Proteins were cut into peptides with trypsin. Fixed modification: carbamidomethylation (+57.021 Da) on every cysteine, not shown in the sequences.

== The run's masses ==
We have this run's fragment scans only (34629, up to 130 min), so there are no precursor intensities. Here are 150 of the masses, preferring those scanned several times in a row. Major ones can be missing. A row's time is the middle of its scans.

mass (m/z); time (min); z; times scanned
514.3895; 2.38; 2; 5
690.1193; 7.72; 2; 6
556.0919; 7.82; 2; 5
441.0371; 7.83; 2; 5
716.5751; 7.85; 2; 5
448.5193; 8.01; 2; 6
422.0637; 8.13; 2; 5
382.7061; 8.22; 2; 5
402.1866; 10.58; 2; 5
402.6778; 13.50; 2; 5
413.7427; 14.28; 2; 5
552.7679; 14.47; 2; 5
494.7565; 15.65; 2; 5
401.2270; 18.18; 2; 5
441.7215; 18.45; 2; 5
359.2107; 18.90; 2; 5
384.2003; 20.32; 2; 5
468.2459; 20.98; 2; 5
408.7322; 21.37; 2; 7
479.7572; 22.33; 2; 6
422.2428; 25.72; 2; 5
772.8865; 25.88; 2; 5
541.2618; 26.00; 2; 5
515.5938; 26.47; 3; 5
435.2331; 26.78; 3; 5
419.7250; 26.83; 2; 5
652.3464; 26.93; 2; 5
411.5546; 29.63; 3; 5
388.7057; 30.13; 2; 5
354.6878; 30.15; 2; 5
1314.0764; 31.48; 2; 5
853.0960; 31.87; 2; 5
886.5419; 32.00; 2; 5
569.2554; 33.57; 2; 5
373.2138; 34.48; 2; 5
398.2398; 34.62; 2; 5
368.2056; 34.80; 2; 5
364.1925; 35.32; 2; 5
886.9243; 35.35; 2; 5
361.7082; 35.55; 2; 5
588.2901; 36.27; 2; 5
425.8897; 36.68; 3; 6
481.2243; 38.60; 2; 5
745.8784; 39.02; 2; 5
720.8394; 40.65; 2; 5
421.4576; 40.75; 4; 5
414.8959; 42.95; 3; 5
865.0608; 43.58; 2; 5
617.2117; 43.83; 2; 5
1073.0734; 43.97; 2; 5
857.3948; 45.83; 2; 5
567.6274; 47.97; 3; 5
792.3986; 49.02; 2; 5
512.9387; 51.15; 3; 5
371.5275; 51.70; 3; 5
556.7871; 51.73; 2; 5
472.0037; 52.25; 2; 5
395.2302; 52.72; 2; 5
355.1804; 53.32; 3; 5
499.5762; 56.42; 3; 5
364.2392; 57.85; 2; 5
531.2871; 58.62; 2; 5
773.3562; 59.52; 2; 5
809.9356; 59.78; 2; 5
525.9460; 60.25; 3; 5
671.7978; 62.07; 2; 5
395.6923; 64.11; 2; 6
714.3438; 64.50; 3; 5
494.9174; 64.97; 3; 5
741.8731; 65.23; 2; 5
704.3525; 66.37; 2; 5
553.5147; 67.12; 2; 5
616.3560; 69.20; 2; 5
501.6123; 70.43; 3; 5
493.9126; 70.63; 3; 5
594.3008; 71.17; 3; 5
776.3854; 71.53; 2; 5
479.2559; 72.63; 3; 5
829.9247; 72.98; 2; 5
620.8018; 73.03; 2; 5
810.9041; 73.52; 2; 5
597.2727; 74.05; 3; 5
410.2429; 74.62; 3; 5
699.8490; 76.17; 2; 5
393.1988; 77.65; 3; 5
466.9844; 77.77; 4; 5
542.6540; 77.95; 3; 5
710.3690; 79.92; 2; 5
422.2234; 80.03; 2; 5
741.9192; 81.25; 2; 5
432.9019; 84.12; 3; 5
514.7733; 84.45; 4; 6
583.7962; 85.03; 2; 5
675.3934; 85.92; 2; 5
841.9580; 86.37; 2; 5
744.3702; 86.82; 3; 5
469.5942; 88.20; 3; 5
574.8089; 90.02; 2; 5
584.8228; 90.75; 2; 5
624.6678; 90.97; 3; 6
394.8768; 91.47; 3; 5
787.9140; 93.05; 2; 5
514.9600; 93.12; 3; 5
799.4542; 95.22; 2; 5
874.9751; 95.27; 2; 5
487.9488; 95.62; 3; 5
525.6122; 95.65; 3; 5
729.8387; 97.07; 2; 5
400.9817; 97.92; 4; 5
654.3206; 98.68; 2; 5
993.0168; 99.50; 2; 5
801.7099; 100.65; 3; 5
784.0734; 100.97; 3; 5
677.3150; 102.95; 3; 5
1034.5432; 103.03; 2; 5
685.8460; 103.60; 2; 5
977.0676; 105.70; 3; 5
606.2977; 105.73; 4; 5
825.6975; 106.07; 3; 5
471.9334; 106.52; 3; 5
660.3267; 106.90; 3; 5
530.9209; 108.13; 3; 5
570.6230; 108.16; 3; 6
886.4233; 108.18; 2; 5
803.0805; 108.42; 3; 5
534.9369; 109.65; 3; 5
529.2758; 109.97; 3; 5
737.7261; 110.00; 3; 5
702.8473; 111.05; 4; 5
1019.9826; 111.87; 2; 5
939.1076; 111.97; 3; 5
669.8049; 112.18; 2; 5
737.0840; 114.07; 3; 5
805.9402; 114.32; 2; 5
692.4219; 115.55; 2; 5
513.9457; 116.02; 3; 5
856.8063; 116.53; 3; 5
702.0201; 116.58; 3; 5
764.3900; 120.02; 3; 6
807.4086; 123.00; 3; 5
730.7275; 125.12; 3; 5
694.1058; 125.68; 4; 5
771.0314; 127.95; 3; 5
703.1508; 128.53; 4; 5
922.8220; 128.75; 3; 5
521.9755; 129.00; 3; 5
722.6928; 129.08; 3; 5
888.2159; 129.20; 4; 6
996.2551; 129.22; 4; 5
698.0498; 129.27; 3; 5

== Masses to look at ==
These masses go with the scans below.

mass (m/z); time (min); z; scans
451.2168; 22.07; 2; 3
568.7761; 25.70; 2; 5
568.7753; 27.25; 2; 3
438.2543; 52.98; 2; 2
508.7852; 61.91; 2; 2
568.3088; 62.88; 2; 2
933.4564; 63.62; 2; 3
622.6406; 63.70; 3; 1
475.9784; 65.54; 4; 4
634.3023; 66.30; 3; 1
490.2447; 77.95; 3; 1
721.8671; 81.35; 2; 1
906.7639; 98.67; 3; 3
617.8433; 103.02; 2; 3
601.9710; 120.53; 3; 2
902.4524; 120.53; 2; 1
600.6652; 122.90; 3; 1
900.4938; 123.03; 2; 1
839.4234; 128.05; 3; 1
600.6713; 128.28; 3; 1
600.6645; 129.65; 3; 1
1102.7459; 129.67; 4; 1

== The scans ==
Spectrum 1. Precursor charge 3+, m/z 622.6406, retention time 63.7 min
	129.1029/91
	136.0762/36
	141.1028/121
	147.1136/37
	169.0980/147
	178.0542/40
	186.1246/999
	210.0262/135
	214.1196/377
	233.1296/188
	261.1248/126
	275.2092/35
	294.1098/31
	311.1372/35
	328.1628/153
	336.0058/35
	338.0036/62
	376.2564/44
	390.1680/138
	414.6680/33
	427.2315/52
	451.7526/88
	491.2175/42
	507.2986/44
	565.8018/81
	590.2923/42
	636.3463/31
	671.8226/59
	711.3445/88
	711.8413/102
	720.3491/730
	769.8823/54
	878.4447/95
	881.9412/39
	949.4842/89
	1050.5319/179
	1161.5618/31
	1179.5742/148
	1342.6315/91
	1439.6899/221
Peptide: NVNVPYETANQEMTKK - very strong
Peak annotations: 186.1246 a2 | 720.3491 y12²⁺ | 214.1196 b2 | 1439.6899 y12 | 233.1296 int PY-CO | 1050.5319 y9 | 328.1628 b3 | 1179.5742 y10 | 390.1680 int PYE | 261.1248 int PY | 711.8413 y12-NH3²⁺ | 878.4447 y7 | 1342.6315 y11 | 129.1029 y1-H2O | 949.4842 y8 | 711.3445 y12-H2O²⁺ | 671.8226 y11²⁺ | 769.8823 y13²⁺ | 427.2315 b4 | 507.2986 y4 | 376.2564 y3 | 590.2923 y10²⁺ | 491.2175 int PYET | 147.1136 y1 | 136.0762 imm(Y) | 275.2092 y2 | 311.1372 b3-NH3 | 636.3463 y5 | 1161.5618 y10-H2O

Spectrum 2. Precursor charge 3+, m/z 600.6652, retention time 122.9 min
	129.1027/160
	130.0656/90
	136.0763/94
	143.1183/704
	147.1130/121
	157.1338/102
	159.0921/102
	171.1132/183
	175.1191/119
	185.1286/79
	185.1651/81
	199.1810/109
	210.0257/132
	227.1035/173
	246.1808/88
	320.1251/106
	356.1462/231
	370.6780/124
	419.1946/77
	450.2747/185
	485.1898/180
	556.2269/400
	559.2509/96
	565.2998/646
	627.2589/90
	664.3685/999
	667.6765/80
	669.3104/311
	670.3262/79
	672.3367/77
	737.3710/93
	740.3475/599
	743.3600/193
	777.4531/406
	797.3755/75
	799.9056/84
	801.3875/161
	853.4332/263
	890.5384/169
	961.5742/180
Peptide: GIPEEEAIALIVN(+0.98)GFVK - very strong
Peak annotations: 664.3685 y6 | 143.1183 a2 | 565.2998 y5 | 777.4531 y7 | 556.2269 int PEEEA | 669.3104 int PEEEAI | 356.1462 int PEE | 450.2747 y4 | 171.1132 b2 | 485.1898 int PEEE | 961.5742 y9 | 227.1035 int PE | 890.5384 y8 | 129.1027 y1-H2O | 147.1130 y1 | 320.1251 int N(+0.98)GF | 157.1338 int AI-CO | 246.1808 y2 | 185.1286 int AI | 419.1946 int VN(+0.98)GF

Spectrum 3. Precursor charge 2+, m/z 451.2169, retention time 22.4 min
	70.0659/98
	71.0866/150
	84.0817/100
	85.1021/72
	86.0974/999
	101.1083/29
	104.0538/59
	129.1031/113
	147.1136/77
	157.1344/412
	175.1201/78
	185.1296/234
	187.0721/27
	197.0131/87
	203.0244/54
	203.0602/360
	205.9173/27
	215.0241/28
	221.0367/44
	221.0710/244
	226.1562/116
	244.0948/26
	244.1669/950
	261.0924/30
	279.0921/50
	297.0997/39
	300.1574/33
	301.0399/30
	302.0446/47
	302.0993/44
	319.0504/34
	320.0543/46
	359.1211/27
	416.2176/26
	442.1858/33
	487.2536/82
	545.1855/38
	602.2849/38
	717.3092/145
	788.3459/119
Peptide: LADDAGDPK - very strong
Peak annotations: 86.0974 imm(L/I) | 244.1669 y2 | 157.1344 a2 | 185.1296 b2 | 717.3092 y7 | 788.3459 y8 | 226.1562 y2-H2O | 129.1031 y1-H2O | 84.0817 imm(K-NH3) | 70.0659 imm(P) | 487.2536 y5 | 147.1136 y1 | 302.0993 int ADD | 602.2849 y6 | 300.1574 b3 | 101.1083 imm(K) | 187.0721 int AD | 359.1211 int DDAG | 416.2176 y4 | 244.0948 int DAG

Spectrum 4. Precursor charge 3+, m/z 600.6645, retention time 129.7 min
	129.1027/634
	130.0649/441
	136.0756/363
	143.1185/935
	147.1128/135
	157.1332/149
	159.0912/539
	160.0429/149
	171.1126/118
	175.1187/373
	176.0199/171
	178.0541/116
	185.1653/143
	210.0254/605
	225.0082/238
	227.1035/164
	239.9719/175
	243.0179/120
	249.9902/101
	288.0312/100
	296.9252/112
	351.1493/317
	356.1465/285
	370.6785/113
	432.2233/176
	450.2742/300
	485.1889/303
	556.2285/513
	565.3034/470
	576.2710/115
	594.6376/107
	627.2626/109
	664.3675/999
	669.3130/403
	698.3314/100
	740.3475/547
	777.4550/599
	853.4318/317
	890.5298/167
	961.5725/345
Same precursor as scan 2, but 7 min later. Recurring here: that scan's b2, y1, y4, y5, y6, y7, y8 and y9.
Peptide: GIPEEEAIALIVN(+0.98)GFVK - very strong
Peak annotations: 664.3675 y6 | 143.1185 a2 | 129.1027 y1-H2O | 777.4550 y7 | 556.2285 int PEEEA | 565.3034 y5 | 669.3130 int PEEEAI | 961.5725 y9 | 485.1889 int PEEE | 450.2742 y4 | 356.1465 int PEE | 890.5298 y8 | 147.1128 y1 | 171.1126 b2

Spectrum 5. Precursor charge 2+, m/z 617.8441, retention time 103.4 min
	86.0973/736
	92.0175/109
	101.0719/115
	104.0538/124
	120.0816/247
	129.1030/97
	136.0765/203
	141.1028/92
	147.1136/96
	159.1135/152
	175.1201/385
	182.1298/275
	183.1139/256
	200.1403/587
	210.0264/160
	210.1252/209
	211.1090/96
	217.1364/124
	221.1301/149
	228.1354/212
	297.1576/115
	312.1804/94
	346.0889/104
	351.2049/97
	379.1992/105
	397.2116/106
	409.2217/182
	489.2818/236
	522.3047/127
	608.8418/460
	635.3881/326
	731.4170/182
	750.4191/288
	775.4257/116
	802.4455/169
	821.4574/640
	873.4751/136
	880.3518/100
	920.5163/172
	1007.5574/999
Peptide: QVSVADLIAYR - very strong
Peak annotations: 1007.5574 y9 | 86.0973 imm(L/I) | 821.4574 y7 | 200.1403 a2 | 608.8418 prec-H2O²⁺ | 175.1201 y1 | 635.3881 y5 | 750.4191 y6 | 228.1354 b2 | 210.1252 b2-H2O | 136.0765 imm(Y) | 409.2217 y3 | 920.5163 y8 | 522.3047 y4 | 297.1576 b3-H2O | 101.0719 a1 | 397.2116 b4-NH3 | 211.1090 b2-NH3

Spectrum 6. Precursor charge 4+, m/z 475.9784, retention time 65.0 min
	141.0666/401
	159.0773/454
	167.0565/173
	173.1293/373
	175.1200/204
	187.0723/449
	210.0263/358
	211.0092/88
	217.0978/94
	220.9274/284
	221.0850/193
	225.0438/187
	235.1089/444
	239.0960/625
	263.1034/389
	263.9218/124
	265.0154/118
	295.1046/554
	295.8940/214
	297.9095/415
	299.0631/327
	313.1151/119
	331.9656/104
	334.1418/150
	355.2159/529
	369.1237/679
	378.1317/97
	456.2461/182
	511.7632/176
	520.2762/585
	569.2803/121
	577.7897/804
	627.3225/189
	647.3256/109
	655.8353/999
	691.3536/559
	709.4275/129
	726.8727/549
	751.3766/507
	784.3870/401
Peptide: ADFDAAGVDQSDHQIRR - very strong
Peak annotations: 655.8353 y11²⁺ | 577.7897 y9²⁺ | 520.2762 y8²⁺ | 691.3536 y12²⁺ | 726.8727 y13²⁺ | 355.2159 y5²⁺ | 159.0773 a2 | 187.0723 b2 | 235.1089 int DF-CO | 784.3870 y14²⁺ | 263.1034 int DF | 175.1200 y1 | 627.3225 y10²⁺ | 456.2461 y7²⁺ | 511.7632 y8-NH3²⁺ | 334.1418 b3 | 709.4275 y5 | 569.2803 y9-NH3²⁺ | 647.3256 y11-NH3²⁺ | 378.1317 int DFD

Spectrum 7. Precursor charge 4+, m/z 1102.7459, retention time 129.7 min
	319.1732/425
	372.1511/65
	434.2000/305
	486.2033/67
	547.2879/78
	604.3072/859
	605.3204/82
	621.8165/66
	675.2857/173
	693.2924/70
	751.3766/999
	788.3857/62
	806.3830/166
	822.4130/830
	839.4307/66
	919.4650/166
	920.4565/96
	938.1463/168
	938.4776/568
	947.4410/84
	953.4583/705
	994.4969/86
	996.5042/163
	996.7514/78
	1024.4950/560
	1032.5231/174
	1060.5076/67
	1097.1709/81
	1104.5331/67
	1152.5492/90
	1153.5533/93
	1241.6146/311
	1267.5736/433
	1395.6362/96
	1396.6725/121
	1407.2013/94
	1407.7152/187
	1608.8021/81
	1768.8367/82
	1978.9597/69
Peptide: EGVMEFLLINHPLDCPICDQGGECDLQDQAMAFGLDGSR - strong
Peak annotations: 751.3766 y7 | 604.3072 y6 | 822.4130 y8 | 953.4583 y9 | 1024.4950 y10 | 1267.5736 y12 | 319.1732 y3 | 434.2000 y4 | 675.2857 b6-H2O | 919.4650 b8 | 806.3830 b7 | 1395.6362 y13 | 1153.5533 y11+i | 1152.5492 y11 | 1768.8367 b15 | 1608.8021 b14 | 547.2879 y5 | 693.2924 b6 | 1978.9597 b17 | 486.2033 int PLDC | 372.1511 int QDQ

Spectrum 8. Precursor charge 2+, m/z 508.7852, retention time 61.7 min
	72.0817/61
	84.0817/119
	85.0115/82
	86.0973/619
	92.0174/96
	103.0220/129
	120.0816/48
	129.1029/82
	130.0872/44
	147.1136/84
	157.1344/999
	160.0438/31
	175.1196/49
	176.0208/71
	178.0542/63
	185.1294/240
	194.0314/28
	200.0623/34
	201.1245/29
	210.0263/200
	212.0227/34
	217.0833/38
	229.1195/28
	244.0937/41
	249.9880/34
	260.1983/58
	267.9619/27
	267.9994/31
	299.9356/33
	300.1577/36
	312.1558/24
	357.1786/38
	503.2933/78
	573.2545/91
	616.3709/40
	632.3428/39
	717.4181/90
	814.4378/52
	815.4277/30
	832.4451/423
Peptide: AIDTLNEIK - very strong
Peak annotations: 157.1344 a2 | 86.0973 imm(L/I) | 832.4451 y7 | 185.1294 b2 | 84.0817 imm(K-NH3) | 717.4181 y6 | 147.1136 y1 | 129.1029 y1-H2O | 260.1983 y2 | 814.4378 y7-H2O | 130.0872 y1-NH3 | 244.0937 int NE | 616.3709 y5 | 357.1786 int LNE | 217.0833 int DT | 300.1577 b3 | 201.1245 int ID-CO | 229.1195 int ID

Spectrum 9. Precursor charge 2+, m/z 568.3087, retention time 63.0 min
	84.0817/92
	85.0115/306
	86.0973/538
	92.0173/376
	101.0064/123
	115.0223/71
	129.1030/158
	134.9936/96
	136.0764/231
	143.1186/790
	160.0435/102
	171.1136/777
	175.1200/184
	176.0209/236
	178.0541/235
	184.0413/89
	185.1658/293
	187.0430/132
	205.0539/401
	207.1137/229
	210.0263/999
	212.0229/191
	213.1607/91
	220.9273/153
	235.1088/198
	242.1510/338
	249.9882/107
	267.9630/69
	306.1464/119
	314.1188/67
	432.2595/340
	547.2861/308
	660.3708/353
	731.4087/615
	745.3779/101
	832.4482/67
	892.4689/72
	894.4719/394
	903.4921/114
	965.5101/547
Peptide: AVAYAIDGTVR - very strong
Peak annotations: 143.1186 a2 | 171.1136 b2 | 731.4087 y7 | 965.5101 y9 | 86.0973 imm(L/I) | 894.4719 y8 | 660.3708 y6 | 432.2595 y4 | 242.1510 b3 | 547.2861 y5 | 136.0764 imm(Y) | 207.1137 int AY-CO | 235.1088 int AY | 175.1200 y1 | 306.1464 int AYA

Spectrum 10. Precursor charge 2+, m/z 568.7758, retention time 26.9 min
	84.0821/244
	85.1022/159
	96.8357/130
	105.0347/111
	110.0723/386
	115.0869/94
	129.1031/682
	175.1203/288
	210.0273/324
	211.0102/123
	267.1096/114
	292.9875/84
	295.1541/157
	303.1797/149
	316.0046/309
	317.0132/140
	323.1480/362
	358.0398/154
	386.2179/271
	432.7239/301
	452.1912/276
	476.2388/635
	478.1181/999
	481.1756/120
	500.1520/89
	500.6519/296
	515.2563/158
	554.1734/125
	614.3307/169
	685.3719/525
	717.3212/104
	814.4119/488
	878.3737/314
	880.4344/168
Peptide: GGAHEAVEGPGR - very strong
Peak annotations: 476.2388 y9²⁺ | 685.3719 y7 | 814.4119 y8 | 110.0723 imm(H) | 323.1480 b4 | 175.1203 y1 | 452.1912 b5 | 386.2179 y4 | 614.3307 y6 | 515.2563 y5 | 295.1541 a4

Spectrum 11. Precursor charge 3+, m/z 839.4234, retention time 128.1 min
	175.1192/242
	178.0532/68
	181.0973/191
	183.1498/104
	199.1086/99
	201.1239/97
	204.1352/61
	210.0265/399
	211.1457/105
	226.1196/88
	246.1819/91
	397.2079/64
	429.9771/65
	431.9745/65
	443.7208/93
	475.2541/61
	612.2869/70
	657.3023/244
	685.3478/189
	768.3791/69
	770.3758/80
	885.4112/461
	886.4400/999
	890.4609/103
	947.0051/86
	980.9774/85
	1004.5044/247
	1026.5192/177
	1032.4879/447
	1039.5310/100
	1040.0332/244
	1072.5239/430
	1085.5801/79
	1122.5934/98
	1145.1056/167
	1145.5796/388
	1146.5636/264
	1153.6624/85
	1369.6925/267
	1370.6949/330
Peptide: VHAADYIDFLPTVWPQWEAAGK with an M+2 precursor - strong
Peak annotations: 886.4400 y8 | 885.4112 b8 | 1032.4879 b9 | 1072.5239 y9 | 1145.5796 b10 | 1370.6949 y12+i | 1369.6925 y12 | 657.3023 b6 | 181.0973 int PT-H2O | 685.3478 y12²⁺ | 211.1457 int LP | 183.1498 int LP-CO | 199.1086 int PT | 201.1239 int TV | 443.7208 y8²⁺ | 226.1196 int PQ | 770.3758 b7 | 475.2541 y5 | 204.1352 y2

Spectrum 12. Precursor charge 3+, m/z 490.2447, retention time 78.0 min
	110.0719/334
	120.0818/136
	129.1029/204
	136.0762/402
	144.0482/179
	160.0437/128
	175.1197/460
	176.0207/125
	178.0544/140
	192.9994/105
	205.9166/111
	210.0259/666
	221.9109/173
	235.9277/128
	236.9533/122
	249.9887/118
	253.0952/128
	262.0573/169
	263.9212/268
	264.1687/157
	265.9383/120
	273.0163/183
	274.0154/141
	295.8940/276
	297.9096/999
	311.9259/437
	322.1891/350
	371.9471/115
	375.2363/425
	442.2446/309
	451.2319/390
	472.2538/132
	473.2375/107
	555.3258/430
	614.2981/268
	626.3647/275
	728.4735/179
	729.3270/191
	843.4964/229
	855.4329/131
Peptide: VRGELANDYEFR - very strong
Peak annotations: 175.1197 y1 | 555.3258 b5 | 136.0762 imm(Y) | 451.2319 y3 | 322.1891 y2 | 442.2446 b4 | 626.3647 b6 | 614.2981 y4 | 729.3270 y5 | 120.0818 imm(F) | 855.4329 b8

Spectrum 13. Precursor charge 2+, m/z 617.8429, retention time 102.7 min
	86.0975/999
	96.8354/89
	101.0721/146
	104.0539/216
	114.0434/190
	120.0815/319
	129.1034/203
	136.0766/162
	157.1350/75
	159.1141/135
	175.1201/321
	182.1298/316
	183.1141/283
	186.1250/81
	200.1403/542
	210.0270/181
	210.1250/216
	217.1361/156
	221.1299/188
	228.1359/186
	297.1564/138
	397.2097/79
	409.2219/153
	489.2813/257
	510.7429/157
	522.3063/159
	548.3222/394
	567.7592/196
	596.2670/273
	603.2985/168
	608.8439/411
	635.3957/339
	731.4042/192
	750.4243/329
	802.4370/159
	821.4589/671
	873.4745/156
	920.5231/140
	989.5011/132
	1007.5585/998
The same precursor as scan 5. Shared peaks include that scan's y1, y3, y4, y5, y6, y7, y8 and y9.
Peptide: QVSVADLIAYR - very strong
Peak annotations: 86.0975 imm(L/I) | 1007.5585 y9 | 821.4589 y7 | 200.1403 a2 | 608.8439 prec-H2O²⁺ | 635.3957 y5 | 750.4243 y6 | 175.1201 y1 | 210.1250 b2-H2O | 228.1359 b2 | 136.0766 imm(Y) | 522.3063 y4 | 409.2219 y3 | 101.0721 a1 | 920.5231 y8 | 297.1564 b3-H2O | 397.2097 b4-NH3

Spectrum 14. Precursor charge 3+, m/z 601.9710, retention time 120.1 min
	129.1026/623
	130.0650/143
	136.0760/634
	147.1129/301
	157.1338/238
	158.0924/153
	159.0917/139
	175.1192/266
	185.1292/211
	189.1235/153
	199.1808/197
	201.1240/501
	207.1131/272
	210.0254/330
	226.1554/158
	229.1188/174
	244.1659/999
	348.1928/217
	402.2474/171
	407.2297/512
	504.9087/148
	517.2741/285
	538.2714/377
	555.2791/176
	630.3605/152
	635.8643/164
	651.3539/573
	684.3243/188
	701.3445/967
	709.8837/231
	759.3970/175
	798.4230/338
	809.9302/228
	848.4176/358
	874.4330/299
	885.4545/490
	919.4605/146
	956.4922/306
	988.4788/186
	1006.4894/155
Peptide: KLSENEFASFLMYPK - very strong
Peak annotations: 244.1659 y2 | 701.3445 b6 | 136.0760 imm(Y) | 129.1026 y1-H2O | 651.3539 y5 | 407.2297 y3 | 201.1240 int LS | 885.4545 y7 | 538.2714 y4 | 848.4176 b7 | 798.4230 y6 | 956.4922 y8 | 147.1129 y1 | 348.1928 int SFL | 684.3243 b6-NH3 | 988.4788 b9-H2O | 555.2791 b5-NH3 | 226.1554 y2-H2O | 1006.4894 b9 | 919.4605 b8

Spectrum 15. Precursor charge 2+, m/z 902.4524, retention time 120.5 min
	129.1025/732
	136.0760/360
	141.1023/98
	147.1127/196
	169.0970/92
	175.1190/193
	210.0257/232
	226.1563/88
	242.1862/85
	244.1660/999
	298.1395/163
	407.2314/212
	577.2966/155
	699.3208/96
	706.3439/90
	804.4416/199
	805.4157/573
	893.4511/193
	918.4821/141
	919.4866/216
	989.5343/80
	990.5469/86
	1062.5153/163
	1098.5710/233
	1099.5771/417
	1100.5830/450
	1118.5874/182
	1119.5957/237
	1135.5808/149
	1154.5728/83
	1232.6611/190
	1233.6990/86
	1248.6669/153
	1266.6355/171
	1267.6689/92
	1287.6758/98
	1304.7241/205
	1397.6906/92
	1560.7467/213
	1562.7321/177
The same neutral mass as scan 14, in a different charge state and at about the same time. Shared peaks include scan 14's y1, y2 and y3.
Peptide: KLSENEFASFLMYPK - strong
Peak annotations: 244.1660 y2 | 129.1025 y1-H2O | 136.0760 imm(Y) | 1560.7467 b13 | 407.2314 y3 | 147.1127 y1 | 893.4511 prec-H2O²⁺ | 1562.7321 y13 | 1266.6355 b11 | 1397.6906 b12 | 226.1563 y2-H2O | 242.1862 b2

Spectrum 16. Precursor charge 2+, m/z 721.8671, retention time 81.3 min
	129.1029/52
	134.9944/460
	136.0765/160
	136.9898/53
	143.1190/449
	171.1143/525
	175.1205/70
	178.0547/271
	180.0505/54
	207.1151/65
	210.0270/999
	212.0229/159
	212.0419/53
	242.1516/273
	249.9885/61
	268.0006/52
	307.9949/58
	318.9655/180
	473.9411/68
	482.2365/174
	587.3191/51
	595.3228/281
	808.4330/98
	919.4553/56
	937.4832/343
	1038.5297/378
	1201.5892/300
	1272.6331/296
Peptide: AVAYTENVLSYGR - very strong
Peak annotations: 171.1143 b2 | 143.1190 a2 | 1038.5297 y9 | 937.4832 y8 | 1201.5892 y10 | 1272.6331 y11 | 595.3228 y5 | 242.1516 b3 | 482.2365 y4 | 136.0765 imm(Y) | 808.4330 y7 | 175.1205 y1

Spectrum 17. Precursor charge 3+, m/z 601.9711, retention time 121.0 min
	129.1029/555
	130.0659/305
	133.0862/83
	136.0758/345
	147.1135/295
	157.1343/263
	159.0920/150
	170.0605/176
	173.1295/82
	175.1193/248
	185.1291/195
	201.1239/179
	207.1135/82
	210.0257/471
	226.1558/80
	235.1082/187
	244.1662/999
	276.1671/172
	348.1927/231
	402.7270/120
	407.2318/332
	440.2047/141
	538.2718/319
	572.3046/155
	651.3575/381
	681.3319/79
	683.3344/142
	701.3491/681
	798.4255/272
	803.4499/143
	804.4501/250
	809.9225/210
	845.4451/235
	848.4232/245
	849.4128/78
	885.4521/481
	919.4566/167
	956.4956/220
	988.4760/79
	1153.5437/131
The same precursor as scan 14. The peaks in common include scan 14's y1, y2, y3, y4, y5, y6, y7 and y8.
Peptide: KLSENEFASFLMYPK - very strong
Peak annotations: 244.1662 y2 | 701.3491 b6 | 129.1029 y1-H2O | 885.4521 y7 | 651.3575 y5 | 136.0758 imm(Y) | 407.2318 y3 | 538.2718 y4 | 147.1135 y1 | 798.4255 y6 | 848.4232 b7 | 348.1927 int SFL | 956.4956 y8 | 235.1082 int SF | 201.1239 int LS | 919.4566 b8 | 572.3046 b5 | 683.3344 b6-H2O | 173.1295 int LS-CO | 207.1135 int SF-CO | 226.1558 y2-H2O | 988.4760 b9-H2O

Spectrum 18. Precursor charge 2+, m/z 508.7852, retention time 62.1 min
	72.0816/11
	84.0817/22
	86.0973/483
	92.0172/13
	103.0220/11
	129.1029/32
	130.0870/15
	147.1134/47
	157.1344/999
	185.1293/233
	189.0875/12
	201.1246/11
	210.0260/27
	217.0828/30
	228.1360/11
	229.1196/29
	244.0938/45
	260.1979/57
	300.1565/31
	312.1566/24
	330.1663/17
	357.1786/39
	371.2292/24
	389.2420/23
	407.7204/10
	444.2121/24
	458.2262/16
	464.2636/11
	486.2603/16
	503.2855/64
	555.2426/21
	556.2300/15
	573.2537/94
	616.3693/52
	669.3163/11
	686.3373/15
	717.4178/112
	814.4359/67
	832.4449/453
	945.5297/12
Same precursor as scan 8 and at about the same time. Recurring here: that scan's b2, b3, y1, y2, y5, y6 and y7.
Peptide: AIDTLNEIK - very strong
Peak annotations: 157.1344 a2 | 86.0973 imm(L/I) | 832.4449 y7 | 185.1293 b2 | 717.4178 y6 | 814.4359 y7-H2O | 503.2855 y4 | 260.1979 y2 | 616.3693 y5 | 147.1134 y1 | 244.0938 int NE | 357.1786 int LNE | 129.1029 y1-H2O | 300.1565 b3 | 217.0828 int DT | 229.1196 int ID | 312.1566 int IDT-H2O | 444.2121 int DTLN | 371.2292 y3-H2O | 389.2420 y3 | 84.0817 imm(K-NH3) | 330.1663 int IDT | 486.2603 y4-NH3 | 458.2262 int TLNE | 130.0870 y1-NH3 | 189.0875 int DT-CO | 945.5297 y8 | 464.2636 y8-H2O²⁺ | 228.1360 int LN | 201.1246 int ID-CO | 407.7204 y7-H2O²⁺

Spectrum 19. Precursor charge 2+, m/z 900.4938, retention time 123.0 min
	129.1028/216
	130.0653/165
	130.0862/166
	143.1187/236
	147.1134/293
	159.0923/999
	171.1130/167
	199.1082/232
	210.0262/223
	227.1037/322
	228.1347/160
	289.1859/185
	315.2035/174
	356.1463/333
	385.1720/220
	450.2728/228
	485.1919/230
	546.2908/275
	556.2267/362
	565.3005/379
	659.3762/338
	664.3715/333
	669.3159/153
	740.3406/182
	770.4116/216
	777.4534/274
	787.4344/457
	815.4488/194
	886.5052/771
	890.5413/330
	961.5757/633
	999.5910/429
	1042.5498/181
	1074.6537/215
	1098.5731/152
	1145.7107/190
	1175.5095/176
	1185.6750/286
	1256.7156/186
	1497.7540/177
Same neutral mass as scan 2, at another charge and at about the same time. Recurring here: that scan's b2, y1, y4, y5, y6, y7, y8 and y9.
Peptide: GIPEEEAIALIVN(+0.98)GFVK - very strong
Peak annotations: 961.5757 y9 | 565.3005 y5 | 556.2267 int PEEEA | 664.3715 y6 | 356.1463 int PEE | 890.5413 y8 | 147.1134 y1 | 777.4534 y7 | 143.1187 a2 | 485.1919 int PEEE | 450.2728 y4 | 129.1028 y1-H2O | 1074.6537 y10 | 815.4488 y15²⁺ | 1145.7107 y11 | 1256.7156 y12-H2O | 171.1130 b2 | 130.0862 y1-NH3 | 669.3159 int PEEEAI

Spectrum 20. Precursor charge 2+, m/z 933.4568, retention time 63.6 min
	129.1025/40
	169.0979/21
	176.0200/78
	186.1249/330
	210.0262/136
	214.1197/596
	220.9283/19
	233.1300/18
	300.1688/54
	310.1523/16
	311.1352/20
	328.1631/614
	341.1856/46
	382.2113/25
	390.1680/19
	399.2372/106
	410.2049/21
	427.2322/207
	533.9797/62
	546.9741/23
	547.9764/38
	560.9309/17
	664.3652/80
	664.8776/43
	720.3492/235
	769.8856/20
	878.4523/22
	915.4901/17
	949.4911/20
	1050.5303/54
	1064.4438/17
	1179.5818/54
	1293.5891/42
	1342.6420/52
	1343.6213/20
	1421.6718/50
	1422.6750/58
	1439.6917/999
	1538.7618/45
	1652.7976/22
The same neutral mass as scan 1, at another charge and at about the same time. The peaks in common include that scan's y7, y8, y9, y10, y11, y12, y12²⁺ and y13²⁺.
Peptide: NVNVPYETANQEMTKK - very strong
Peak annotations: 1439.6917 y12 | 328.1631 b3 | 214.1197 b2 | 186.1249 a2 | 720.3492 y12²⁺ | 427.2322 b4 | 399.2372 a4 | 1422.6750 y12-NH3 | 1179.5818 y10 | 1050.5303 y9 | 300.1688 a3 | 1342.6420 y11 | 1421.6718 y12-H2O | 1538.7618 y13 | 129.1025 y1-H2O | 1652.7976 y14 | 878.4523 y7 | 410.2049 b4-NH3 | 769.8856 y13²⁺ | 949.4911 y8 | 311.1352 b3-NH3 | 390.1680 int PYE | 310.1523 b3-H2O

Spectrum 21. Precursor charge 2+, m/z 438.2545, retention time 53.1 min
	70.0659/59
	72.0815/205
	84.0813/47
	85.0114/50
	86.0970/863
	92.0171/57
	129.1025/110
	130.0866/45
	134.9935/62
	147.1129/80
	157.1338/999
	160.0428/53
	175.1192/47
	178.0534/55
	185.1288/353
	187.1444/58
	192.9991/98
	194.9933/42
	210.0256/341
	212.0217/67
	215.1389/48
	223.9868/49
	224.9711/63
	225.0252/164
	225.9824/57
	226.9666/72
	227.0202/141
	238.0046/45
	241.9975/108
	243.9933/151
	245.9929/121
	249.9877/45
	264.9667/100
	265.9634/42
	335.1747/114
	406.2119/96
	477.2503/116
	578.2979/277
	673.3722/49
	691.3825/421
Peptide: AILTAAGMK - very strong
Peak annotations: 157.1338 a2 | 86.0970 imm(L/I) | 691.3825 y7 | 185.1288 b2 | 578.2979 y6 | 477.2503 y5 | 335.1747 y3 | 129.1025 y1-H2O | 406.2119 y4 | 147.1129 y1 | 187.1444 int LT-CO | 673.3722 y7-H2O | 215.1389 int LT | 84.0813 imm(K-NH3) | 130.0866 y1-NH3

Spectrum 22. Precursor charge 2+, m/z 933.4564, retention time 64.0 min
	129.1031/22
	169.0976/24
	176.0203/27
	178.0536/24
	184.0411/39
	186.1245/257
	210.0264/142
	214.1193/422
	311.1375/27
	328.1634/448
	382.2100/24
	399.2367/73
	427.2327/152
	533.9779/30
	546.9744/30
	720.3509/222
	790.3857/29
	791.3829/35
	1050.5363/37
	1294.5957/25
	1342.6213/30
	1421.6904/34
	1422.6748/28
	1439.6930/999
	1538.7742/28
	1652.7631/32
The same precursor as scan 20 and at about the same time. The peaks in common include that scan's b2, b3, b4, y9, y11, y12, y12²⁺ and y13.
Peptide: NVNVPYETANQEMTKK - strong
Peak annotations: 1439.6930 y12 | 328.1634 b3 | 214.1193 b2 | 186.1245 a2 | 720.3509 y12²⁺ | 427.2327 b4 | 399.2367 a4 | 1050.5363 y9 | 1421.6904 y12-H2O | 1342.6213 y11 | 1538.7742 y13 | 1422.6748 y12-NH3 | 311.1375 b3-NH3 | 129.1031 y1-H2O

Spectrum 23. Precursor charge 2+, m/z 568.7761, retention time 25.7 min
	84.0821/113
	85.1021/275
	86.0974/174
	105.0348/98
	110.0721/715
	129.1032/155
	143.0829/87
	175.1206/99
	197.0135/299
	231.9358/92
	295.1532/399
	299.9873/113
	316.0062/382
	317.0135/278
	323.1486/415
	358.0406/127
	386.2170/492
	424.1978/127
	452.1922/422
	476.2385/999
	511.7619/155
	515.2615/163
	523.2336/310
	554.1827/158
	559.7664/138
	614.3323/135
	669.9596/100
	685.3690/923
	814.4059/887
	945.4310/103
Same precursor as scan 10. Recurring here: that scan's b5, y1, y4, y5, y6, y7, y8 and y9²⁺.
Peptide: GGAHEAVEGPGR - very strong
Peak annotations: 476.2385 y9²⁺ | 685.3690 y7 | 814.4059 y8 | 110.0721 imm(H) | 386.2170 y4 | 452.1922 b5 | 323.1486 b4 | 295.1532 a4 | 523.2336 b6 | 515.2615 y5 | 511.7619 y10²⁺ | 559.7664 prec-H2O²⁺ | 614.3323 y6 | 424.1978 a5 | 175.1206 y1

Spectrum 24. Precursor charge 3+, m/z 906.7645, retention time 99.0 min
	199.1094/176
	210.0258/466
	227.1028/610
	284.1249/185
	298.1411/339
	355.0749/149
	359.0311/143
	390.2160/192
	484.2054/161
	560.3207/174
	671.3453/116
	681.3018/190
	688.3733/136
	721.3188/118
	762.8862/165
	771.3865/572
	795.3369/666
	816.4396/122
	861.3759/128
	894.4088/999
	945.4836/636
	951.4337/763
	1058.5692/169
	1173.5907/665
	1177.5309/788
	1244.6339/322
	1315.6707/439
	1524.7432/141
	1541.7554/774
Peptide: no peptide assigned

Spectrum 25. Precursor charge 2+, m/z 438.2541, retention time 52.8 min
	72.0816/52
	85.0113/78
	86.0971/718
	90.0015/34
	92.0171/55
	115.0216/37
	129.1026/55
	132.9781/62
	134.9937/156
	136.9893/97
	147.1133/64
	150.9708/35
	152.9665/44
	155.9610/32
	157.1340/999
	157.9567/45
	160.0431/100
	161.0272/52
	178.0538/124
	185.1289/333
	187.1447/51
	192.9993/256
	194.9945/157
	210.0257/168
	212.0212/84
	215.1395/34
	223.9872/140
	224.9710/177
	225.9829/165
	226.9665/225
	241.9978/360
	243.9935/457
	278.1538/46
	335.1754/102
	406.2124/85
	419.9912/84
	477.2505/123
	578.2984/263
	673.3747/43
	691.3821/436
The same precursor as scan 21 and at about the same time. Shared peaks include that scan's b2, y1, y3, y4, y5, y6 and y7.
Peptide: AILTAAGMK - very strong
Peak annotations: 157.1340 a2 | 86.0971 imm(L/I) | 691.3821 y7 | 185.1289 b2 | 578.2984 y6 | 477.2505 y5 | 335.1754 y3 | 406.2124 y4 | 147.1133 y1 | 129.1026 y1-H2O | 187.1447 int LT-CO | 278.1538 y2 | 673.3747 y7-H2O | 215.1395 int LT

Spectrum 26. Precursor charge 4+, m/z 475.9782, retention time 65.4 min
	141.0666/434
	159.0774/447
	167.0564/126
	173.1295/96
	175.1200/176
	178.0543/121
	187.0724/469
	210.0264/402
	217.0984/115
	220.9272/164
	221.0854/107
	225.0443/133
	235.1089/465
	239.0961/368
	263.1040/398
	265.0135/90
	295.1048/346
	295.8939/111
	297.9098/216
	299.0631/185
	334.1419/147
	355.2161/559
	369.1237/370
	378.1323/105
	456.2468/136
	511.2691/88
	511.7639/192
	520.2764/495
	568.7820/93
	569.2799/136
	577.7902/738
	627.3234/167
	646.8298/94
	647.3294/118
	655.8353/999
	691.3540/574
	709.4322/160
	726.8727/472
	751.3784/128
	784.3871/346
The same precursor as scan 6 and at about the same time. Shared peaks include scan 6's y7²⁺, y8²⁺, y9²⁺, y10²⁺, y11²⁺, y12²⁺, y13²⁺ and y14²⁺.
Peptide: ADFDAAGVDQSDHQIRR - very strong
Peak annotations: 655.8353 y11²⁺ | 577.7902 y9²⁺ | 691.3540 y12²⁺ | 355.2161 y5²⁺ | 520.2764 y8²⁺ | 726.8727 y13²⁺ | 187.0724 b2 | 235.1089 int DF-CO | 159.0774 a2 | 263.1040 int DF | 784.3871 y14²⁺ | 511.7639 y8-NH3²⁺ | 175.1200 y1 | 627.3234 y10²⁺ | 709.4322 y5 | 334.1419 b3 | 569.2799 y9-NH3²⁺ | 456.2468 y7²⁺ | 647.3294 y11-H2O²⁺+i | 378.1323 int DFD | 646.8298 y11-H2O²⁺ | 568.7820 y9-H2O²⁺ | 511.2691 y8-H2O²⁺

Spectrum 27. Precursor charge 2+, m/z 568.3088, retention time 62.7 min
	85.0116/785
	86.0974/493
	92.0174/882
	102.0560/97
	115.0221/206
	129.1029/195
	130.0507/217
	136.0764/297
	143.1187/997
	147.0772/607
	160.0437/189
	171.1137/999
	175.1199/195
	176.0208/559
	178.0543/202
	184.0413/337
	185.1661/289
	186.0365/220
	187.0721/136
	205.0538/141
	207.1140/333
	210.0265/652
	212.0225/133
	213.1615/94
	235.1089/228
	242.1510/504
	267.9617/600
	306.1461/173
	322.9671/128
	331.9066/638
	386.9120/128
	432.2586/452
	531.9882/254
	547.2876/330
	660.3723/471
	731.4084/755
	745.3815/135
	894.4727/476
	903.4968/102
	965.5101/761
The same precursor as scan 9 and at about the same time. Recurring here: scan 9's b3, y1, y4, y5, y6, y7, y8 and y9.
Peptide: AVAYAIDGTVR - very strong
Peak annotations: 171.1137 b2 | 143.1187 a2 | 965.5101 y9 | 731.4084 y7 | 242.1510 b3 | 86.0974 imm(L/I) | 894.4727 y8 | 660.3723 y6 | 432.2586 y4 | 207.1140 int AY-CO | 547.2876 y5 | 136.0764 imm(Y) | 235.1089 int AY | 175.1199 y1 | 306.1461 int AYA

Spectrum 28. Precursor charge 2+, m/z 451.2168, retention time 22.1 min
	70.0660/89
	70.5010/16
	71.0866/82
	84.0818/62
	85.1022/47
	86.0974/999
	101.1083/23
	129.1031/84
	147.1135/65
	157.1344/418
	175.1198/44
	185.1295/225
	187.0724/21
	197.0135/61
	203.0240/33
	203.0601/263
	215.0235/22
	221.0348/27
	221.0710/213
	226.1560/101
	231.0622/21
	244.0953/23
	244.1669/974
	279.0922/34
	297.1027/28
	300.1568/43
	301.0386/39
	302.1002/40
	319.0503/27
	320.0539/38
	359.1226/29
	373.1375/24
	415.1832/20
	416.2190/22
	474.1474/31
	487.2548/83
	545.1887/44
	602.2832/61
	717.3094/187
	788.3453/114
The same precursor as scan 3 and at about the same time. Shared peaks include scan 3's b3, y1, y2, y4, y5, y6, y7 and y8.
Peptide: LADDAGDPK - very strong
Peak annotations: 86.0974 imm(L/I) | 244.1669 y2 | 157.1344 a2 | 185.1295 b2 | 717.3094 y7 | 788.3453 y8 | 226.1560 y2-H2O | 70.0660 imm(P) | 129.1031 y1-H2O | 487.2548 y5 | 147.1135 y1 | 84.0818 imm(K-NH3) | 602.2832 y6 | 300.1568 b3 | 302.1002 int ADD | 359.1226 int DDAG | 373.1375 int ADDA | 244.0953 int DAG | 101.1083 imm(K) | 416.2190 y4 | 231.0622 int DD | 187.0724 int AD | 415.1832 b4

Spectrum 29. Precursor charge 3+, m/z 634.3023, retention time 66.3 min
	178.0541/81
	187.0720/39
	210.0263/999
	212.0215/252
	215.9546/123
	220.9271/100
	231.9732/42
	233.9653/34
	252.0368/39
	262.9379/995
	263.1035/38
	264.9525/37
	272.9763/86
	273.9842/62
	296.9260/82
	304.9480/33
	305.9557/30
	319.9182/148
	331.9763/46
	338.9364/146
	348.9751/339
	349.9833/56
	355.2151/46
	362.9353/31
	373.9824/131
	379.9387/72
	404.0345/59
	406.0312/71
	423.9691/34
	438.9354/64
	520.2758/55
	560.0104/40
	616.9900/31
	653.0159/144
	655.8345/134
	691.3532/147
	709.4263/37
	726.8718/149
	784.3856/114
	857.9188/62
The same neutral mass as scan 6, in a different charge state. The peaks in common include that scan's b2, y5, y5²⁺, y8²⁺, y11²⁺, y12²⁺, y13²⁺ and y14²⁺.
Peptide: ADFDAAGVDQSDHQIRR - strong
Peak annotations: 726.8718 y13²⁺ | 691.3532 y12²⁺ | 655.8345 y11²⁺ | 784.3856 y14²⁺ | 857.9188 y15²⁺ | 520.2758 y8²⁺ | 355.2151 y5²⁺ | 187.0720 b2 | 709.4263 y5

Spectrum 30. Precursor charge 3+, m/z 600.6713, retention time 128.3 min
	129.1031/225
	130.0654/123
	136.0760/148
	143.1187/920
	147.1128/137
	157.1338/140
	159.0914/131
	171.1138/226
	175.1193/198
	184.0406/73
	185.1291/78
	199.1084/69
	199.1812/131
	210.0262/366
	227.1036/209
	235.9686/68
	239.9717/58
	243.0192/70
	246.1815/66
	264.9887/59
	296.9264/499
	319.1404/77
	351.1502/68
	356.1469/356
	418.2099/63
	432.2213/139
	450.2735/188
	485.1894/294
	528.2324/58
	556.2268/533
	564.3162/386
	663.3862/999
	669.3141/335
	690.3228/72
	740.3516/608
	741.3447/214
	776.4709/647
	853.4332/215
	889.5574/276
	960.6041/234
Peptide: GIPEEEAIALIVNGFVK with an M+1 precursor - very strong
Peak annotations: 663.3862 y6 | 143.1187 a2 | 776.4709 y7 | 556.2268 int PEEEA | 564.3162 y5 | 356.1469 int PEE | 669.3141 int PEEEAI | 485.1894 int PEEE | 889.5574 y8 | 960.6041 y9 | 171.1138 b2 | 129.1031 y1-H2O | 227.1036 int PE | 450.2735 y4 | 157.1338 int AI-CO | 147.1128 y1 | 185.1291 int AI | 319.1404 int NGF | 199.1084 int PE-CO | 246.1815 y2 | 418.2099 int VNGF

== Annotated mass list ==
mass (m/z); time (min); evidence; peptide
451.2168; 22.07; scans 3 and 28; LADDAGDPK
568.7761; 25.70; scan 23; GGAHEAVEGPGR
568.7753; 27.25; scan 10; GGAHEAVEGPGR
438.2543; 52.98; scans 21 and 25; AILTAAGMK
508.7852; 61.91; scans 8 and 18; AIDTLNEIK
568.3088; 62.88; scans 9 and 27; AVAYAIDGTVR
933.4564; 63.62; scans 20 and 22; NVNVPYETANQEMTKK
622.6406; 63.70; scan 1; NVNVPYETANQEMTKK
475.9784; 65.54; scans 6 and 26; ADFDAAGVDQSDHQIRR
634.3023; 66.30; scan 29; ADFDAAGVDQSDHQIRR
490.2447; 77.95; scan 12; VRGELANDYEFR
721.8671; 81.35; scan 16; AVAYTENVLSYGR
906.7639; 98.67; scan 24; not assigned
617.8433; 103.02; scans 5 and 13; QVSVADLIAYR
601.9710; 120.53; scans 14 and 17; KLSENEFASFLMYPK
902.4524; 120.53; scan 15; KLSENEFASFLMYPK
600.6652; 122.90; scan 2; GIPEEEAIALIVN(+0.98)GFVK
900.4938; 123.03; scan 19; GIPEEEAIALIVN(+0.98)GFVK
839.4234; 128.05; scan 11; VHAADYIDFLPTVWPQWEAAGK with an M+2 precursor
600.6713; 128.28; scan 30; GIPEEEAIALIVNGFVK with an M+1 precursor
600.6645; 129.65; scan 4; GIPEEEAIALIVN(+0.98)GFVK
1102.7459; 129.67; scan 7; EGVMEFLLINHPLDCPICDQGGECDLQDQAMAFGLDGSR